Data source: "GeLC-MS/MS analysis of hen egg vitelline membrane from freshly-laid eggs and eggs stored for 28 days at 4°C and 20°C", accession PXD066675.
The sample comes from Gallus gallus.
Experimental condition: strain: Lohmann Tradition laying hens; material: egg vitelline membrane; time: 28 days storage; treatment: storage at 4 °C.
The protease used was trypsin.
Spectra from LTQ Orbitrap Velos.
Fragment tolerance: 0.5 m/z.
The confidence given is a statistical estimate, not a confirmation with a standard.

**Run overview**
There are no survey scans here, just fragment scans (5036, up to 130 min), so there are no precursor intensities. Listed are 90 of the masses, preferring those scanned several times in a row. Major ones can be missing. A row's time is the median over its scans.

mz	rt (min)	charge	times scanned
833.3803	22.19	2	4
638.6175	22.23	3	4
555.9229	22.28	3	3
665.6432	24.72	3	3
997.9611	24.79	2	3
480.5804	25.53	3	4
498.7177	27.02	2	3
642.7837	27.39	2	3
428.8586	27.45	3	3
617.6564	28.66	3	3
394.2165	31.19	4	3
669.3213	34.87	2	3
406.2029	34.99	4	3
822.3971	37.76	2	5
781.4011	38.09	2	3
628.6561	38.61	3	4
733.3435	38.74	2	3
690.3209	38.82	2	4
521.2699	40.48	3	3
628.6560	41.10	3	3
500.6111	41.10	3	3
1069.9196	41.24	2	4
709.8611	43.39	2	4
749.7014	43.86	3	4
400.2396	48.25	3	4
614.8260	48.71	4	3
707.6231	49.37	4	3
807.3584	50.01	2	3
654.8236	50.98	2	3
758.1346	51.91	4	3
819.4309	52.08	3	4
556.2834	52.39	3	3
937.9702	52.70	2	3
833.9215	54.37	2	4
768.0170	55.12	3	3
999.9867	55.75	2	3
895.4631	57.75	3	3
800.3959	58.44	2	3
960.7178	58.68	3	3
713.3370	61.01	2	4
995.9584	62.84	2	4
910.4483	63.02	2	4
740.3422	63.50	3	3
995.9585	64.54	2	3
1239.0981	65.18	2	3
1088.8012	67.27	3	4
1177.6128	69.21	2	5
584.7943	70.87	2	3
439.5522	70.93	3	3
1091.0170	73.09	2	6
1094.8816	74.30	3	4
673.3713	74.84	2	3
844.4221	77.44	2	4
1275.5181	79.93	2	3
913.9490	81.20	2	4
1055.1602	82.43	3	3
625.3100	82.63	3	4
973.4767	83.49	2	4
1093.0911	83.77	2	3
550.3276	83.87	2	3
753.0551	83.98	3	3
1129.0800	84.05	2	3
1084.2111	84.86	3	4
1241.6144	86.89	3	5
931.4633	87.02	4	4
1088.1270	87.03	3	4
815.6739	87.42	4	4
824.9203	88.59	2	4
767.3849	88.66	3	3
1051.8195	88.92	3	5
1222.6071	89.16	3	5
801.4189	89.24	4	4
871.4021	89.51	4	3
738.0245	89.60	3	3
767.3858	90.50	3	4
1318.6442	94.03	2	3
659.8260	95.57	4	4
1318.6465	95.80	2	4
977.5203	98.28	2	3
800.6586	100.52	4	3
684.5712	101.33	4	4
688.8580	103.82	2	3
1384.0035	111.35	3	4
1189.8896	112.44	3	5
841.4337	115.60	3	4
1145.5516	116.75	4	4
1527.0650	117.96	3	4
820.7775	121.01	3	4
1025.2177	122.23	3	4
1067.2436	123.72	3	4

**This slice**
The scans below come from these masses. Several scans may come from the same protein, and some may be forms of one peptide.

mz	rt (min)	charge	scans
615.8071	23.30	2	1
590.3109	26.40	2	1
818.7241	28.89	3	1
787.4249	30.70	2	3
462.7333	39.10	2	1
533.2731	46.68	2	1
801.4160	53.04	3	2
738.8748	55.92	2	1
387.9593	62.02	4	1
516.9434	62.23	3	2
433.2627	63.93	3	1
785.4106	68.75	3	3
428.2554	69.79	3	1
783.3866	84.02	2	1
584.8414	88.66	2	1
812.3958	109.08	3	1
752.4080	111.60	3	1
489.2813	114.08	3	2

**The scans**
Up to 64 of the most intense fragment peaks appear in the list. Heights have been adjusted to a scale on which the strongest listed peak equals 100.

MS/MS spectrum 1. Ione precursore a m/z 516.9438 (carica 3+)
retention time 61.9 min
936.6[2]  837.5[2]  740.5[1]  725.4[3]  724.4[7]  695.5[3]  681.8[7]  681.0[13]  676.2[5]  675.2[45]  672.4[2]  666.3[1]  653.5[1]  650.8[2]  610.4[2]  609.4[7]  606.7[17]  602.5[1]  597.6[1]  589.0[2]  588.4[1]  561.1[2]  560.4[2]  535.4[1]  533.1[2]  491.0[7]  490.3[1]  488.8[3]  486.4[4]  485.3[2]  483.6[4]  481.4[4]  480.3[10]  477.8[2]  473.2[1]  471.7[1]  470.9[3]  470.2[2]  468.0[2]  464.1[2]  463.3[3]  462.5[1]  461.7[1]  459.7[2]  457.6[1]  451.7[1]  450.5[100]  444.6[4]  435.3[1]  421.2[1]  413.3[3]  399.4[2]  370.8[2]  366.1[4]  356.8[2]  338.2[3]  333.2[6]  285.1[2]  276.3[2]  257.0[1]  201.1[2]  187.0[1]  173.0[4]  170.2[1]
Peak identities:
m/z 276.3: y(2)
m/z 333.2: y(3)
m/z 480.3: y(4)
m/z 609.4: y(5)
m/z 936.6: y(8)
m/z 533.1: y(9)²⁺
m/z 606.7: y(10)²⁺
m/z 675.2: y(11)²⁺
m/z 450.5: y(11)³⁺
m/z 338.2: b(3)
m/z 413.3: b(7)²⁺
m/z 470.9: b(8)²⁺
m/z 463.3: y(4)-NH3
m/z 481.4: y(4) iso1
m/z 610.4: y(5) iso1
Best hit: TVHFKVLDEFGTR, firm

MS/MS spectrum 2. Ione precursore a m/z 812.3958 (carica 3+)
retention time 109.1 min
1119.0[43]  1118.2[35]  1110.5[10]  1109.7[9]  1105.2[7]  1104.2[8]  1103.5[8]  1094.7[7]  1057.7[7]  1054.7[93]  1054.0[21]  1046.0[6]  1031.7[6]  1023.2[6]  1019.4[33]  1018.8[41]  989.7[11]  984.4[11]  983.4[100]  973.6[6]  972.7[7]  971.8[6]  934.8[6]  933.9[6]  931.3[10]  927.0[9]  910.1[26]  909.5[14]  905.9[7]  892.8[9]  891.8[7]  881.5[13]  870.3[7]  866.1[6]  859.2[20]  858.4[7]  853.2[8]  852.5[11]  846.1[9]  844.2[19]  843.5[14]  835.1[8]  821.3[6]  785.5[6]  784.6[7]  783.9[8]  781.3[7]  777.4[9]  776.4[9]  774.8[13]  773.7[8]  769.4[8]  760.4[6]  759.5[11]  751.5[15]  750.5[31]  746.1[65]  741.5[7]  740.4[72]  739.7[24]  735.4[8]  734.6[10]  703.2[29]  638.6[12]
Peak identities:
m/z 750.5: y(6)
m/z 638.6: y(10)²⁺
m/z 759.5: y(12)²⁺
m/z 852.5: y(13)²⁺
m/z 909.5: y(14)²⁺
m/z 983.4: y(15)²⁺
m/z 1018.8: y(16)²⁺
m/z 1054.0: y(17)²⁺
m/z 1118.2: y(18)²⁺
m/z 746.1: y(18)³⁺
m/z 1031.7: b(9)
m/z 1057.7: b(18)²⁺
m/z 703.2: y(11)²⁺ or y(17)³⁺
m/z 843.5: b(14)²⁺ or y(13)-H2O²⁺
m/z 751.5: y(6) iso1
Best hit: SIQAAFNWLEFHQLPNGC(cam)FR, firm

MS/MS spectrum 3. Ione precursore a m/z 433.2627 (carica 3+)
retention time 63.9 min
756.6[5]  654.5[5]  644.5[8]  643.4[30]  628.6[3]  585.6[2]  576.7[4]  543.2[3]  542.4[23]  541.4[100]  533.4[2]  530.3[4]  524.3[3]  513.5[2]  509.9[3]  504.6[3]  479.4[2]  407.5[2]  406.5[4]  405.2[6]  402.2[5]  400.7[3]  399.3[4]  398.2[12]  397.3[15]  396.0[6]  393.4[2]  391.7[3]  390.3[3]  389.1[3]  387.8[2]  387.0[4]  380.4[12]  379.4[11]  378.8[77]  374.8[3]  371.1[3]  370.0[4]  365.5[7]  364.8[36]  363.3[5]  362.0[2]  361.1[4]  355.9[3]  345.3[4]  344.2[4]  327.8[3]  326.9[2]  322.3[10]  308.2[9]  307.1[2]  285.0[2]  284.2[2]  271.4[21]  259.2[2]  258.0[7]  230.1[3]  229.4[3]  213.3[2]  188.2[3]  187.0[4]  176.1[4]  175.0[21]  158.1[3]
Peak identities:
m/z 541.4: y(5)
m/z 271.4: y(5)²⁺
m/z 654.5: y(6)
m/z 530.3: b(5)
m/z 643.4: b(6)
m/z 322.3: b(6)²⁺
m/z 756.6: b(7)
m/z 378.8: b(7)²⁺
m/z 542.4: y(5) iso1
m/z 644.5: b(6) iso1
Best hit: KALGC(cam)IIPSLPK isolated at M+1, speculative

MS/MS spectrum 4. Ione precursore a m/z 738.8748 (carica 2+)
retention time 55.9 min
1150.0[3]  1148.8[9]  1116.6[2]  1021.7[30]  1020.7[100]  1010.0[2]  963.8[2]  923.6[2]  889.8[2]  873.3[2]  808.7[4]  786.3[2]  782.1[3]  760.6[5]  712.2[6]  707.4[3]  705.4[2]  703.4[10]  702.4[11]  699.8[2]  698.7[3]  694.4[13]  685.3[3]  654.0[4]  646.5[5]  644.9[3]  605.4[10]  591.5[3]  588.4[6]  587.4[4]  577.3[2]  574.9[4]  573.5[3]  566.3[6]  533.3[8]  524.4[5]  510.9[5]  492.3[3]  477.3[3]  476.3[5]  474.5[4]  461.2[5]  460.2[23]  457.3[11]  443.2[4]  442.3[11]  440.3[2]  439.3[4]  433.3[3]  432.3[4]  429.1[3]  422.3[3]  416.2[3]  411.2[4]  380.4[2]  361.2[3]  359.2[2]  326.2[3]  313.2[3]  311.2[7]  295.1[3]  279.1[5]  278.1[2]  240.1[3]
Peak identities:
m/z 533.3: y(4)
m/z 646.5: y(5)
m/z 760.6: y(6)
m/z 923.6: y(7)
m/z 1020.7: y(8)
m/z 510.9: y(8)²⁺
m/z 1148.8: y(9)
m/z 574.9: y(9)²⁺
m/z 457.3: b(5)
m/z 1116.6: b(10)
m/z 439.3: b(5)-H2O
m/z 1021.7: y(8) iso1
Best hit: GLSAQPYNLD(cam)SVR, fair

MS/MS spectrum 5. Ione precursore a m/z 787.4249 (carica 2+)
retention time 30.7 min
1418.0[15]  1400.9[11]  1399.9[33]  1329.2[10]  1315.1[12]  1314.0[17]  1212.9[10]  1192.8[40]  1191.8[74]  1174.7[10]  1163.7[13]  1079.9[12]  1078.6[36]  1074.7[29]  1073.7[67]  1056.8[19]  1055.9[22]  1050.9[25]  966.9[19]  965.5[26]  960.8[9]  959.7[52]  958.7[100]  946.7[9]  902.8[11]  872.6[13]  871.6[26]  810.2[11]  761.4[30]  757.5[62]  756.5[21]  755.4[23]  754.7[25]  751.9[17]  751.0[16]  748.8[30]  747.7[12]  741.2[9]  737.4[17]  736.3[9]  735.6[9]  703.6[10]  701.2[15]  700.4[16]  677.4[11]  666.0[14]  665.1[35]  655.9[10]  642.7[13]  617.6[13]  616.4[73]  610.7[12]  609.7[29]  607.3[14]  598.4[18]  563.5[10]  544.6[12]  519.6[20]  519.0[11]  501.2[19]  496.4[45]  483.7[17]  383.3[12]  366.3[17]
Peak identities:
m/z 383.3: y(3)
m/z 496.4: y(4)
m/z 871.6: y(7)
m/z 958.7: y(8)
m/z 1073.7: y(9)
m/z 501.2: b(5)
m/z 616.4: b(6)
m/z 965.5: b(9)
m/z 1078.6: b(10)
m/z 1191.8: b(11)
m/z 665.1: b(12)²⁺
m/z 1399.9: b(13)
m/z 366.3: y(3)-NH3
m/z 598.4: b(6)-H2O
m/z 1174.7: b(11)-NH3
m/z 1163.7: a(11)
m/z 872.6: y(7) iso1
m/z 959.7: y(8) iso1
m/z 1074.7: y(9) iso1
m/z 1192.8: b(11) iso1
m/z 1400.9: b(13) iso1
Best hit: GSVTRDSVYILHAR, firm

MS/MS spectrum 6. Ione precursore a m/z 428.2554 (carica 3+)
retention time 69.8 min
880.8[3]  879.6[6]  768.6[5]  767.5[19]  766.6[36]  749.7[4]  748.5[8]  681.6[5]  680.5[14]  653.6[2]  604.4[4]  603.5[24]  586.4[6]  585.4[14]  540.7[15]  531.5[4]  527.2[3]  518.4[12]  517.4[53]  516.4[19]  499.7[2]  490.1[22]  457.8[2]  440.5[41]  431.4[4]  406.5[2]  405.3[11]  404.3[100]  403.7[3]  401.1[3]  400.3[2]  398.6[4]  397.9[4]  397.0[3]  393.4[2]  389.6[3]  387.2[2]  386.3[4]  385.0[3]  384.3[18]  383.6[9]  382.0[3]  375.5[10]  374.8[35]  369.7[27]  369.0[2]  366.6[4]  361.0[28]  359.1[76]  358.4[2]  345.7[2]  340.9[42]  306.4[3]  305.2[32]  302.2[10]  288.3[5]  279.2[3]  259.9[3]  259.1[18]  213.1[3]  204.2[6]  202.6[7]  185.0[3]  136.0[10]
Peak identities:
m/z 204.2: y(2)
m/z 305.2: y(3)
m/z 404.3: y(4)
m/z 517.4: y(5)
m/z 680.5: y(6)
m/z 340.9: y(6)²⁺
m/z 457.8: y(8)²⁺
m/z 516.4: b(4)
m/z 603.5: b(5)
m/z 302.2: b(5)²⁺
m/z 766.6: b(6)
m/z 879.6: b(7)
m/z 440.5: b(7)²⁺
m/z 490.1: b(8)²⁺
m/z 540.7: b(9)²⁺
m/z 288.3: y(3)-NH3
m/z 386.3: y(4)-H2O
m/z 585.4: b(5)-H2O
m/z 748.5: b(6)-H2O
m/z 374.8: b(6)-H2O²⁺
m/z 259.1: y(5)²⁺ or b(4)²⁺
m/z 375.5: y(7)-H2O²⁺ or b(6)-NH3²⁺
m/z 405.3: y(4) iso1
m/z 518.4: y(5) iso1
m/z 604.4: b(5) iso1
m/z 681.6: y(6) iso1
m/z 749.7: b(6)-H2O iso1
m/z 880.8: b(7) iso1
Best hit: RVIFSYLVTGK, firm

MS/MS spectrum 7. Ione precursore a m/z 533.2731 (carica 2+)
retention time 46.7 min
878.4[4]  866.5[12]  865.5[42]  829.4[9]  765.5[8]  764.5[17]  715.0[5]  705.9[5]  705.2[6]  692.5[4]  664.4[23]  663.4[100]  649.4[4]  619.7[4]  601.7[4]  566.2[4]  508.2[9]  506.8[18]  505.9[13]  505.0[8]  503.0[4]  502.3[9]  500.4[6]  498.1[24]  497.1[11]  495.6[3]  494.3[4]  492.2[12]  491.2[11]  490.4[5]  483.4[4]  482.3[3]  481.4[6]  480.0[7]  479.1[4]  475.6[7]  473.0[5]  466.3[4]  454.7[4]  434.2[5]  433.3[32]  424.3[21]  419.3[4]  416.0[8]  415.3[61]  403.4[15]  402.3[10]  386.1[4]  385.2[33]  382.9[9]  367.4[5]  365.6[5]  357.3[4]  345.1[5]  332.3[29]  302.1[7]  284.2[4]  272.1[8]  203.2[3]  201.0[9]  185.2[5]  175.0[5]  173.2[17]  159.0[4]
Peak identities:
m/z 419.3: y(3)
m/z 663.4: y(5)
m/z 332.3: y(5)²⁺
m/z 764.5: y(6)
m/z 382.9: y(6)²⁺
m/z 865.5: y(7)
m/z 433.3: y(7)²⁺
m/z 403.4: b(4)
m/z 500.4: b(5)
m/z 402.3: y(3)-NH3
m/z 424.3: y(7)-H2O²⁺
m/z 284.2: b(3)-H2O
m/z 385.2: b(4)-H2O
m/z 173.2: a(2)
m/z 386.1: b(4)-H2O iso1
m/z 664.4: y(5) iso1
m/z 765.5: y(6) iso1
m/z 866.5: y(7) iso1
Best hit: SITTPFM(ox)PR, firm

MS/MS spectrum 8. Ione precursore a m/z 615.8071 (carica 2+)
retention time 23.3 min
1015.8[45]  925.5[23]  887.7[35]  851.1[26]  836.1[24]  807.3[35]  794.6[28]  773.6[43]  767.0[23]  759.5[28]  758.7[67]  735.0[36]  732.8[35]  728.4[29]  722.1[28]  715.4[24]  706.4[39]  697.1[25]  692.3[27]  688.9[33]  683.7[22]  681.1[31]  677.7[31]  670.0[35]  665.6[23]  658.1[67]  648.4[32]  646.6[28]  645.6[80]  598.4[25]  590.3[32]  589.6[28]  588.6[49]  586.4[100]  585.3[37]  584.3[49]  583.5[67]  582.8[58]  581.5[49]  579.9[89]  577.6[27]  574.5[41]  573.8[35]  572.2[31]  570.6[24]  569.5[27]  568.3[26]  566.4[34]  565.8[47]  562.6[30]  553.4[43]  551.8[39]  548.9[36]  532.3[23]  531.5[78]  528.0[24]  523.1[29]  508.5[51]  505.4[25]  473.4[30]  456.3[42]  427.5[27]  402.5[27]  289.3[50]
Peak identities:
m/z 289.3: y(2)
m/z 402.5: y(3)
m/z 531.5: y(4)
m/z 645.6: y(5)
m/z 758.7: y(6)
m/z 887.7: y(7)
m/z 1015.8: y(8)
m/z 508.5: y(8)²⁺
m/z 565.8: y(9)²⁺
m/z 473.4: b(4)
m/z 586.4: b(5)
m/z 569.5: b(5)-NH3
m/z 925.5: b(8)-NH3
m/z 646.6: y(5) iso1
m/z 759.5: y(6) iso1
Best hit: TNQELNEINR, firm

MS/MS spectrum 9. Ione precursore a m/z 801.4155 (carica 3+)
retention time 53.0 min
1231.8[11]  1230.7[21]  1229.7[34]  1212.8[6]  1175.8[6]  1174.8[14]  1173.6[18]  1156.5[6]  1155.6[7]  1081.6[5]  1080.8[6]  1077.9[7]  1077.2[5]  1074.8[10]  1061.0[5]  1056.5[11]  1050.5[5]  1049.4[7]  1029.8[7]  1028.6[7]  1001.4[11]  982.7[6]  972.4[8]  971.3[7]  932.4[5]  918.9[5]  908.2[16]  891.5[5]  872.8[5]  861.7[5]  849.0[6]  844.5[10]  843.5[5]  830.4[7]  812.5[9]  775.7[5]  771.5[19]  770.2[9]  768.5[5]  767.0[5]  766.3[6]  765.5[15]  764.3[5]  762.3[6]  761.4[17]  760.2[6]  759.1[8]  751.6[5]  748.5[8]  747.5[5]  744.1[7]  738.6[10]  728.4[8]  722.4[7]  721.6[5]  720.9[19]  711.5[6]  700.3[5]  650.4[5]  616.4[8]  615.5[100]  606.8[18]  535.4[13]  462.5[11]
Peak identities:
m/z 462.5: y(4)
m/z 1229.7: y(11)
m/z 615.5: y(11)²⁺
m/z 738.6: y(13)²⁺
m/z 908.2: y(16)²⁺
m/z 1080.8: y(19)²⁺
m/z 720.9: y(19)³⁺
m/z 830.4: b(7)
m/z 1074.8: b(9)
m/z 1173.6: b(10)
m/z 971.3: b(17)²⁺
m/z 812.5: b(7)-H2O
m/z 1174.8: b(10) iso1
m/z 1230.7: y(11) iso1
Best hit: ELC(cam)GKEIPFVPNQGQKDTITK, firm

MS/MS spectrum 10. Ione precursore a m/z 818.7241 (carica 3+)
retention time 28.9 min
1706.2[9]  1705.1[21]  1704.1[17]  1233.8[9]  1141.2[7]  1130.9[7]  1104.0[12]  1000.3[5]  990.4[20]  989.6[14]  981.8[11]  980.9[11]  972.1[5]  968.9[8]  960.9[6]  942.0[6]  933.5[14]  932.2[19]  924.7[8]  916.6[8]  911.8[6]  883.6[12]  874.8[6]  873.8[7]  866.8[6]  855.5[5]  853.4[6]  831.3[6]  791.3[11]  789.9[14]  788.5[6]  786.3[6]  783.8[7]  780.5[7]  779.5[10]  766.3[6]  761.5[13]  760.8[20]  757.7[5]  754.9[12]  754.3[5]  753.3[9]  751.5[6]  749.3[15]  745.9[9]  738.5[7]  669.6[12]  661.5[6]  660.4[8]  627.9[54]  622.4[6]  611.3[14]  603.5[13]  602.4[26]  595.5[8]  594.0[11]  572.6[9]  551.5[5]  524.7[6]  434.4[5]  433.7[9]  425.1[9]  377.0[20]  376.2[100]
Peak identities:
m/z 751.5: y(6)
m/z 866.8: y(7)
m/z 627.9: y(16)³⁺
m/z 989.6: b(11)
m/z 1233.8: b(13)
m/z 1704.1: b(17)
m/z 932.2: y(16)-H2O²⁺
m/z 786.3: b(16)-H2O²⁺
m/z 1705.1: b(17) iso1
Best hit: SSGGGLDVSQTEDRQADGRYTVR, good

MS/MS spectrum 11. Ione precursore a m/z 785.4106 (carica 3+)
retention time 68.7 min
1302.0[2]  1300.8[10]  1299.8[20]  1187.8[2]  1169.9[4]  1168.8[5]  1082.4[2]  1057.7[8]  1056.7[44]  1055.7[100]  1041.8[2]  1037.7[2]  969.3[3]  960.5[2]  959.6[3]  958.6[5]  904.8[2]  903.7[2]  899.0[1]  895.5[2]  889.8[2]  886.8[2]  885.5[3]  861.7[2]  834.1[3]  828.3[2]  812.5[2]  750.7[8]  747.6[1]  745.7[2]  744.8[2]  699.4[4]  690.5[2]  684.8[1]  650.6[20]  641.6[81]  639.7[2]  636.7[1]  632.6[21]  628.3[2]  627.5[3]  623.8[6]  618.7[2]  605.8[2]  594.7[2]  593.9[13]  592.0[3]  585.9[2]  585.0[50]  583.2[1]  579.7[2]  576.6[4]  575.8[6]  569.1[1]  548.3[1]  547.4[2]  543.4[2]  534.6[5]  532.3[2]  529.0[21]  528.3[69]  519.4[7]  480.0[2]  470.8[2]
Peak identities:
m/z 547.4: y(5)
m/z 958.6: y(9)
m/z 1055.7: y(10)
m/z 528.3: y(10)²⁺
m/z 1168.8: y(11)
m/z 585.0: y(11)²⁺
m/z 699.4: b(7)
m/z 885.5: b(9)
m/z 593.9: b(12)²⁺
m/z 1299.8: b(13)
m/z 650.6: b(13)²⁺
m/z 969.3: b(19)²⁺
m/z 641.6: b(13)-H2O²⁺
m/z 959.6: y(9) iso1
m/z 1056.7: y(10) iso1
m/z 1169.9: y(11) iso1
m/z 1300.8: b(13) iso1
Best hit: KGSPAEESVSLTLPPNTVEGSVR, firm

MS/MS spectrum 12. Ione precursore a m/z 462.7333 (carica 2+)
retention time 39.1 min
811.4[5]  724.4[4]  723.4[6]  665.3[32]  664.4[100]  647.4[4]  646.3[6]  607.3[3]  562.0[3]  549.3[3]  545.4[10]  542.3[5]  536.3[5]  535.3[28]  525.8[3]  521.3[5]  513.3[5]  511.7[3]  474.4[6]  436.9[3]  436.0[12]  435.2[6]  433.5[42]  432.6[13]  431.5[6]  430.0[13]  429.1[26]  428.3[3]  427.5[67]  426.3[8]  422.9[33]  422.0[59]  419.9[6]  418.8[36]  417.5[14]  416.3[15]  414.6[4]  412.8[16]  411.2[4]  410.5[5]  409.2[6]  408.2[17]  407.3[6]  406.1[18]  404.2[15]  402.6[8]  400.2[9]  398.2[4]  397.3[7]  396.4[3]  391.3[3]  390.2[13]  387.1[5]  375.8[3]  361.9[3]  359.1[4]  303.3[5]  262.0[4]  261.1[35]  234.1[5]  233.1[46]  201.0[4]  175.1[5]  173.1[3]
Peak identities:
m/z 175.1: y(1)
m/z 303.3: y(2)
m/z 404.2: y(3)
m/z 535.3: y(4)
m/z 664.4: y(5)
m/z 811.4: y(6)
m/z 406.1: y(6)²⁺
m/z 261.1: b(2)
m/z 390.2: b(3)
m/z 521.3: b(4)
m/z 646.3: y(5)-H2O
m/z 233.1: a(2)
m/z 391.3: b(3) iso1
m/z 536.3: y(4) iso1
m/z 665.3: y(5) iso1
Best hit: LFEMTQR, firm

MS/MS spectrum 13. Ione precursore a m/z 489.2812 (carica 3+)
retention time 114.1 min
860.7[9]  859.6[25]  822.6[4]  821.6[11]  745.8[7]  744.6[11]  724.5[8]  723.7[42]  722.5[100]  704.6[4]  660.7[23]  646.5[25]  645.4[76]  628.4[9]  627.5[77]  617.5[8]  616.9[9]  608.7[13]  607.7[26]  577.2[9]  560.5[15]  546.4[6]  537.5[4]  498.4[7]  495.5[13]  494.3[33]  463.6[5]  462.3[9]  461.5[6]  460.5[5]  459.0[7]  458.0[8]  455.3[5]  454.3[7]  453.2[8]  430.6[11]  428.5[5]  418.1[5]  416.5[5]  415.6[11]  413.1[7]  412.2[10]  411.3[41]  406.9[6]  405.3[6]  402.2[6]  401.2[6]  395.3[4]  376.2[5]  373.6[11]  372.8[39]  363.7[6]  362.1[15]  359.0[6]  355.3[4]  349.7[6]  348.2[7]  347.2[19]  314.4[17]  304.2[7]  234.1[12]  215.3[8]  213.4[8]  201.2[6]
Peak identities:
m/z 234.1: y(2)
m/z 347.2: y(3)
m/z 494.3: y(4)
m/z 607.7: y(5)
m/z 722.5: y(6)
m/z 362.1: y(6)²⁺
m/z 821.6: y(7)
m/z 577.2: y(10)²⁺
m/z 627.5: y(11)²⁺
m/z 213.4: b(2)
m/z 498.4: b(5)
m/z 645.4: b(6)
m/z 744.6: b(7)
m/z 372.8: b(7)²⁺
m/z 859.6: b(8)
m/z 430.6: b(8)²⁺
m/z 560.5: b(10)²⁺
m/z 616.9: b(11)²⁺
m/z 660.7: b(12)²⁺
m/z 314.4: b(3) or b(6)-H2O²⁺
m/z 411.3: b(4) or y(7)²⁺
m/z 495.5: y(4) iso1
m/z 608.7: y(5) iso1
m/z 646.5: b(6) iso1
m/z 723.7: y(6) iso1
m/z 745.8: b(7) iso1
m/z 822.6: y(7) iso1
m/z 860.7: b(8) iso1
Best hit: VITPSFVDIFISK, firm

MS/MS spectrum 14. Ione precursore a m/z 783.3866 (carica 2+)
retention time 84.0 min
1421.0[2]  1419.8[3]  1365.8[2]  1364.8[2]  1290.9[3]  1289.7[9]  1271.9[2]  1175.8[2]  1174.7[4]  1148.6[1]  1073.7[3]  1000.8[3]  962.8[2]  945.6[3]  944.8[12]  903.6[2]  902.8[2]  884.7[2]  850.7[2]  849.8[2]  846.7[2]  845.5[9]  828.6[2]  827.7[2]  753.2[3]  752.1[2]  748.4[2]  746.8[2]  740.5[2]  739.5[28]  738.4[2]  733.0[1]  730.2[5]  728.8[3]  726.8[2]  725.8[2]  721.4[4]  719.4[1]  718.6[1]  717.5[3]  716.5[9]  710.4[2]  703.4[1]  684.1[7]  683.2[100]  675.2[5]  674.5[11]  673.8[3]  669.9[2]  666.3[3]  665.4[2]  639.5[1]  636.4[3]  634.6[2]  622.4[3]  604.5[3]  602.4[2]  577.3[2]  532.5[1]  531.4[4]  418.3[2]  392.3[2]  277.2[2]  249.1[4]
Peak identities:
m/z 418.3: y(4)
m/z 531.4: y(5)
m/z 716.5: y(7)
m/z 845.5: y(8)
m/z 944.8: y(9)
m/z 1073.7: y(10)
m/z 1174.7: y(11)
m/z 1289.7: y(12)
m/z 392.3: b(3)
m/z 622.4: b(5)
m/z 721.4: b(6)
m/z 1148.6: b(10)
m/z 1419.8: b(13)
m/z 636.4: y(12)-H2O²⁺
m/z 604.5: b(5)-H2O
m/z 703.4: b(6)-H2O
m/z 532.5: y(5) iso1
m/z 717.5: y(7) iso1
m/z 846.7: y(8) iso1
m/z 945.6: y(9) iso1
m/z 1175.8: y(11) iso1
m/z 1421.0: b(13) iso1
Best hit: YIDTEVENAIN(deam)GVK, good

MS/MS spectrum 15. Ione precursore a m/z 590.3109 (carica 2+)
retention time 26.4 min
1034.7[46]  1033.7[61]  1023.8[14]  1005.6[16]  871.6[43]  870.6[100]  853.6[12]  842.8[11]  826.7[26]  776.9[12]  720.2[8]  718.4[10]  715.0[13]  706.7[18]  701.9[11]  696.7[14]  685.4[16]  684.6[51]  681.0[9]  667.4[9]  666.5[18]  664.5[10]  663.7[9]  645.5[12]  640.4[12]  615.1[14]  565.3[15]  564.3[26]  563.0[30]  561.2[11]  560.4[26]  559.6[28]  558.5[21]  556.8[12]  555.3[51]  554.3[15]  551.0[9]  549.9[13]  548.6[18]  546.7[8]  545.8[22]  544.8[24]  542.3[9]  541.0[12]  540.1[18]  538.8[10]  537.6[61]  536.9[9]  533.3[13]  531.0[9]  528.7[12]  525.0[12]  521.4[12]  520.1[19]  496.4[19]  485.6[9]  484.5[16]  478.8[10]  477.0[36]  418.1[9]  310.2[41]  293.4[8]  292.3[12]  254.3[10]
Peak identities:
m/z 310.2: y(2)
m/z 496.4: y(3)
m/z 1023.8: y(8)
m/z 254.3: b(2)
m/z 484.5: b(4)
m/z 684.6: b(6)
m/z 870.6: b(7)
m/z 1033.7: b(8)
m/z 666.5: b(6)-H2O
m/z 853.6: b(7)-NH3
m/z 292.3: y(2)-H2O or b(5)²⁺
m/z 1005.6: y(8)-H2O or a(8)
m/z 667.4: b(6)-H2O iso1
m/z 685.4: b(6) iso1
m/z 871.6: b(7) iso1
m/z 1034.7: b(8) iso1
Best hit: RPTEVTWYK, firm

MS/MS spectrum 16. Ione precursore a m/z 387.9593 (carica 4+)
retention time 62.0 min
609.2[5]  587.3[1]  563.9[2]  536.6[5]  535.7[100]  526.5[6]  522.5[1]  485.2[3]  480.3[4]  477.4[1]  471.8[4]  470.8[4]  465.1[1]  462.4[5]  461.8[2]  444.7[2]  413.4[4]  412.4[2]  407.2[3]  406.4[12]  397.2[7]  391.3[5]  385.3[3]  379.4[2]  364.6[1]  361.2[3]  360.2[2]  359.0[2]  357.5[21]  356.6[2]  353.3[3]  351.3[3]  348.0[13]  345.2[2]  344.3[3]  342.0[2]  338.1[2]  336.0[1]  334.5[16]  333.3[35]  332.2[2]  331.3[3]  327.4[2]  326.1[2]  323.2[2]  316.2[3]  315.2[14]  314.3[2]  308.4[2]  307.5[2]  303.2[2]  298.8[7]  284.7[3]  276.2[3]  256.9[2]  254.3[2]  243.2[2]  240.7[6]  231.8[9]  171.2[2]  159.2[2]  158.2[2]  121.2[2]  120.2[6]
The same neutral mass as scan 1, in a different charge state and at about the same time. Recurring here: that scan's b(3), b(7)²⁺, b(8)²⁺, y(2), y(3) and y(4).
Peak identities:
m/z 276.2: y(2)
m/z 333.3: y(3)
m/z 480.3: y(4)
m/z 338.1: b(3)
m/z 485.2: b(4)
m/z 413.4: b(7)²⁺
m/z 470.8: b(8)²⁺
m/z 535.7: b(9)²⁺
m/z 406.4: b(10)³⁺
m/z 315.2: y(3)-H2O
m/z 120.2: imm F
Best hit: TVHFKVLDEFGTR, firm

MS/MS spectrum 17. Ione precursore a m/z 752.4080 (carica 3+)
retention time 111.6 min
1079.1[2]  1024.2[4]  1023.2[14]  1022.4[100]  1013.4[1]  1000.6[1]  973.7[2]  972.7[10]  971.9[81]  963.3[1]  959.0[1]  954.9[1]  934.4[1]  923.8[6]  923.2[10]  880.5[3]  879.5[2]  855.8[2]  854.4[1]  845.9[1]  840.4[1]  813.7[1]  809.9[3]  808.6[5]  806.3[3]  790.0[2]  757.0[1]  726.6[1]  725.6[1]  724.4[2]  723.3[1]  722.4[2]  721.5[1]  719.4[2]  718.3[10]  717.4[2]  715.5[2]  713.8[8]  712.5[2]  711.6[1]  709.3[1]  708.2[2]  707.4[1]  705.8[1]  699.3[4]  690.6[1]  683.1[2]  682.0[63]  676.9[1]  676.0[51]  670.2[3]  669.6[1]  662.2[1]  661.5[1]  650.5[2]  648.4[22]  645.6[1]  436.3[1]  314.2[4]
Peak identities:
m/z 650.5: y(5)
m/z 808.6: y(7)
m/z 699.3: y(12)²⁺
m/z 806.3: y(14)²⁺
m/z 923.2: y(16)²⁺
m/z 971.9: y(17)²⁺
m/z 648.4: y(17)³⁺
m/z 1022.4: y(18)²⁺
m/z 682.0: y(18)³⁺
m/z 314.2: b(3)
m/z 676.0: y(18)-H2O³⁺
m/z 713.8: y(19)-H2O³⁺
m/z 715.5: b(13)-H2O²⁺
Best hit: VITPSFVDIFISKSATLTC(cam)R, firm

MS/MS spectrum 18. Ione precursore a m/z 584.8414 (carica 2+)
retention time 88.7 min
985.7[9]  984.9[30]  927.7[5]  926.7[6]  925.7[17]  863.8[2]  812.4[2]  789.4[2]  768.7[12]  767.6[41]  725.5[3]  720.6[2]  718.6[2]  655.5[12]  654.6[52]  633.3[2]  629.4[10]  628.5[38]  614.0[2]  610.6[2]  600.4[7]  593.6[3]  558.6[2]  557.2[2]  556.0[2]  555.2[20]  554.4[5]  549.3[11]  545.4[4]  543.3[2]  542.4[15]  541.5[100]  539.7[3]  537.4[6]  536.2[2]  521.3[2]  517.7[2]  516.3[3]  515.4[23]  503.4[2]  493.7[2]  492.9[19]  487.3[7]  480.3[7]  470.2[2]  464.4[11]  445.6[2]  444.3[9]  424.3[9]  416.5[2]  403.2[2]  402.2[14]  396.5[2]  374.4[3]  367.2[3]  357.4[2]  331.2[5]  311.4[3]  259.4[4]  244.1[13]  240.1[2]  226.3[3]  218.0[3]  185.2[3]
Peak identities:
m/z 244.1: y(2)
m/z 357.4: y(3)
m/z 444.3: y(4)
m/z 541.5: y(5)
m/z 654.6: y(6)
m/z 767.6: y(7)
m/z 464.4: y(8)²⁺
m/z 984.9: y(9)
m/z 492.9: y(9)²⁺
m/z 549.3: y(10)²⁺
m/z 185.2: b(2)
m/z 402.2: b(4)
m/z 515.4: b(5)
m/z 628.5: b(6)
m/z 725.5: b(7)
m/z 925.7: b(9)
m/z 226.3: y(2)-H2O
m/z 374.4: a(4)
m/z 403.2: b(4) iso1
m/z 516.3: b(5) iso1
m/z 542.4: y(5) iso1
m/z 629.4: b(6) iso1
m/z 655.5: y(6) iso1
m/z 768.7: y(7) iso1
m/z 926.7: b(9) iso1
m/z 985.7: y(9) iso1
Best hit: ALGC(cam)IIPSLPK, firm

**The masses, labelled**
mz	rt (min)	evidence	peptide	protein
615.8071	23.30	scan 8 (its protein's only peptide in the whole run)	TNQELNEINR	ANXA2 (rests on one peptide)
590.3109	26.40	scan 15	RPTEVTWYK	Ig mu chain C region (P01875)
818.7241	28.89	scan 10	SSGGGLDVSQTEDRQADGRYTVR	Ig-like domain-containing protein (A0A8V0XEJ5)
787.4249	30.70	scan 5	GSVTRDSVYILHAR	ZP1
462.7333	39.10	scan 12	LFEMTQR	CLU
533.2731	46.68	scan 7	SITTPFM(ox)PR	Long intergenic non-protein coding RNA 954 (A0A8V0XAA5)
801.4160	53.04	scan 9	ELC(cam)GKEIPFVPNQGQKDTITK	A2ML1
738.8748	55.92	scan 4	GLSAQPYNLD(cam)SVR (uncertain)	ZP1, if the peptide is right
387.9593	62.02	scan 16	TVHFKVLDEFGTR	ZP1
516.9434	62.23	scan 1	TVHFKVLDEFGTR	ZP1
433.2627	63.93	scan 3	KALGC(cam)IIPSLPK isolated at M+1 (only a guess)	A2ML1, if the peptide is right
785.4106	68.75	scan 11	KGSPAEESVSLTLPPNTVEGSVR	A2ML1
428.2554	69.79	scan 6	RVIFSYLVTGK	A2ML1
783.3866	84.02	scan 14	YIDTEVENAIN(deam)GVK	CLU
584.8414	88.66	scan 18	ALGC(cam)IIPSLPK	A2ML1
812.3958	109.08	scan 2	SIQAAFNWLEFHQLPNGC(cam)FR	A2ML1
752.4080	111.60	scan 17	VITPSFVDIFISKSATLTC(cam)R	Ig mu chain C region (P01875)
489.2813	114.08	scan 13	VITPSFVDIFISK	Ig mu chain C region (P01875)

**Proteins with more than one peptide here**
- Scans 1, 5 and 16: 2 peptides of Zona pellucida glycoprotein 1 (ZP1, A0A8V0Z7G6). These scans cover residues 91-103 and 773-786 of its 1100 residues. Scan 4 may belong here too.
- Scans 2, 6, 9, 11 and 18: 5 peptides of Alpha-2-macroglobulin like 1 (A2ML1, A0A8V0ZQ48). These scans cover residues 64-74, 453-473, 496-518, 633-652 and 695-705 of its 1028 residues. Scan 3 may belong here too.
- Scans 12 and 14: 2 peptides of Clusterin (CLU, A0A8V0Y0J2). These scans cover residues 92-105 and 302-308 of its 503 residues.
- Scans 13, 15 and 17: 3 peptides of Ig mu chain C region (P01875). These scans cover residues 142-150 and 219-238 of its 446 residues.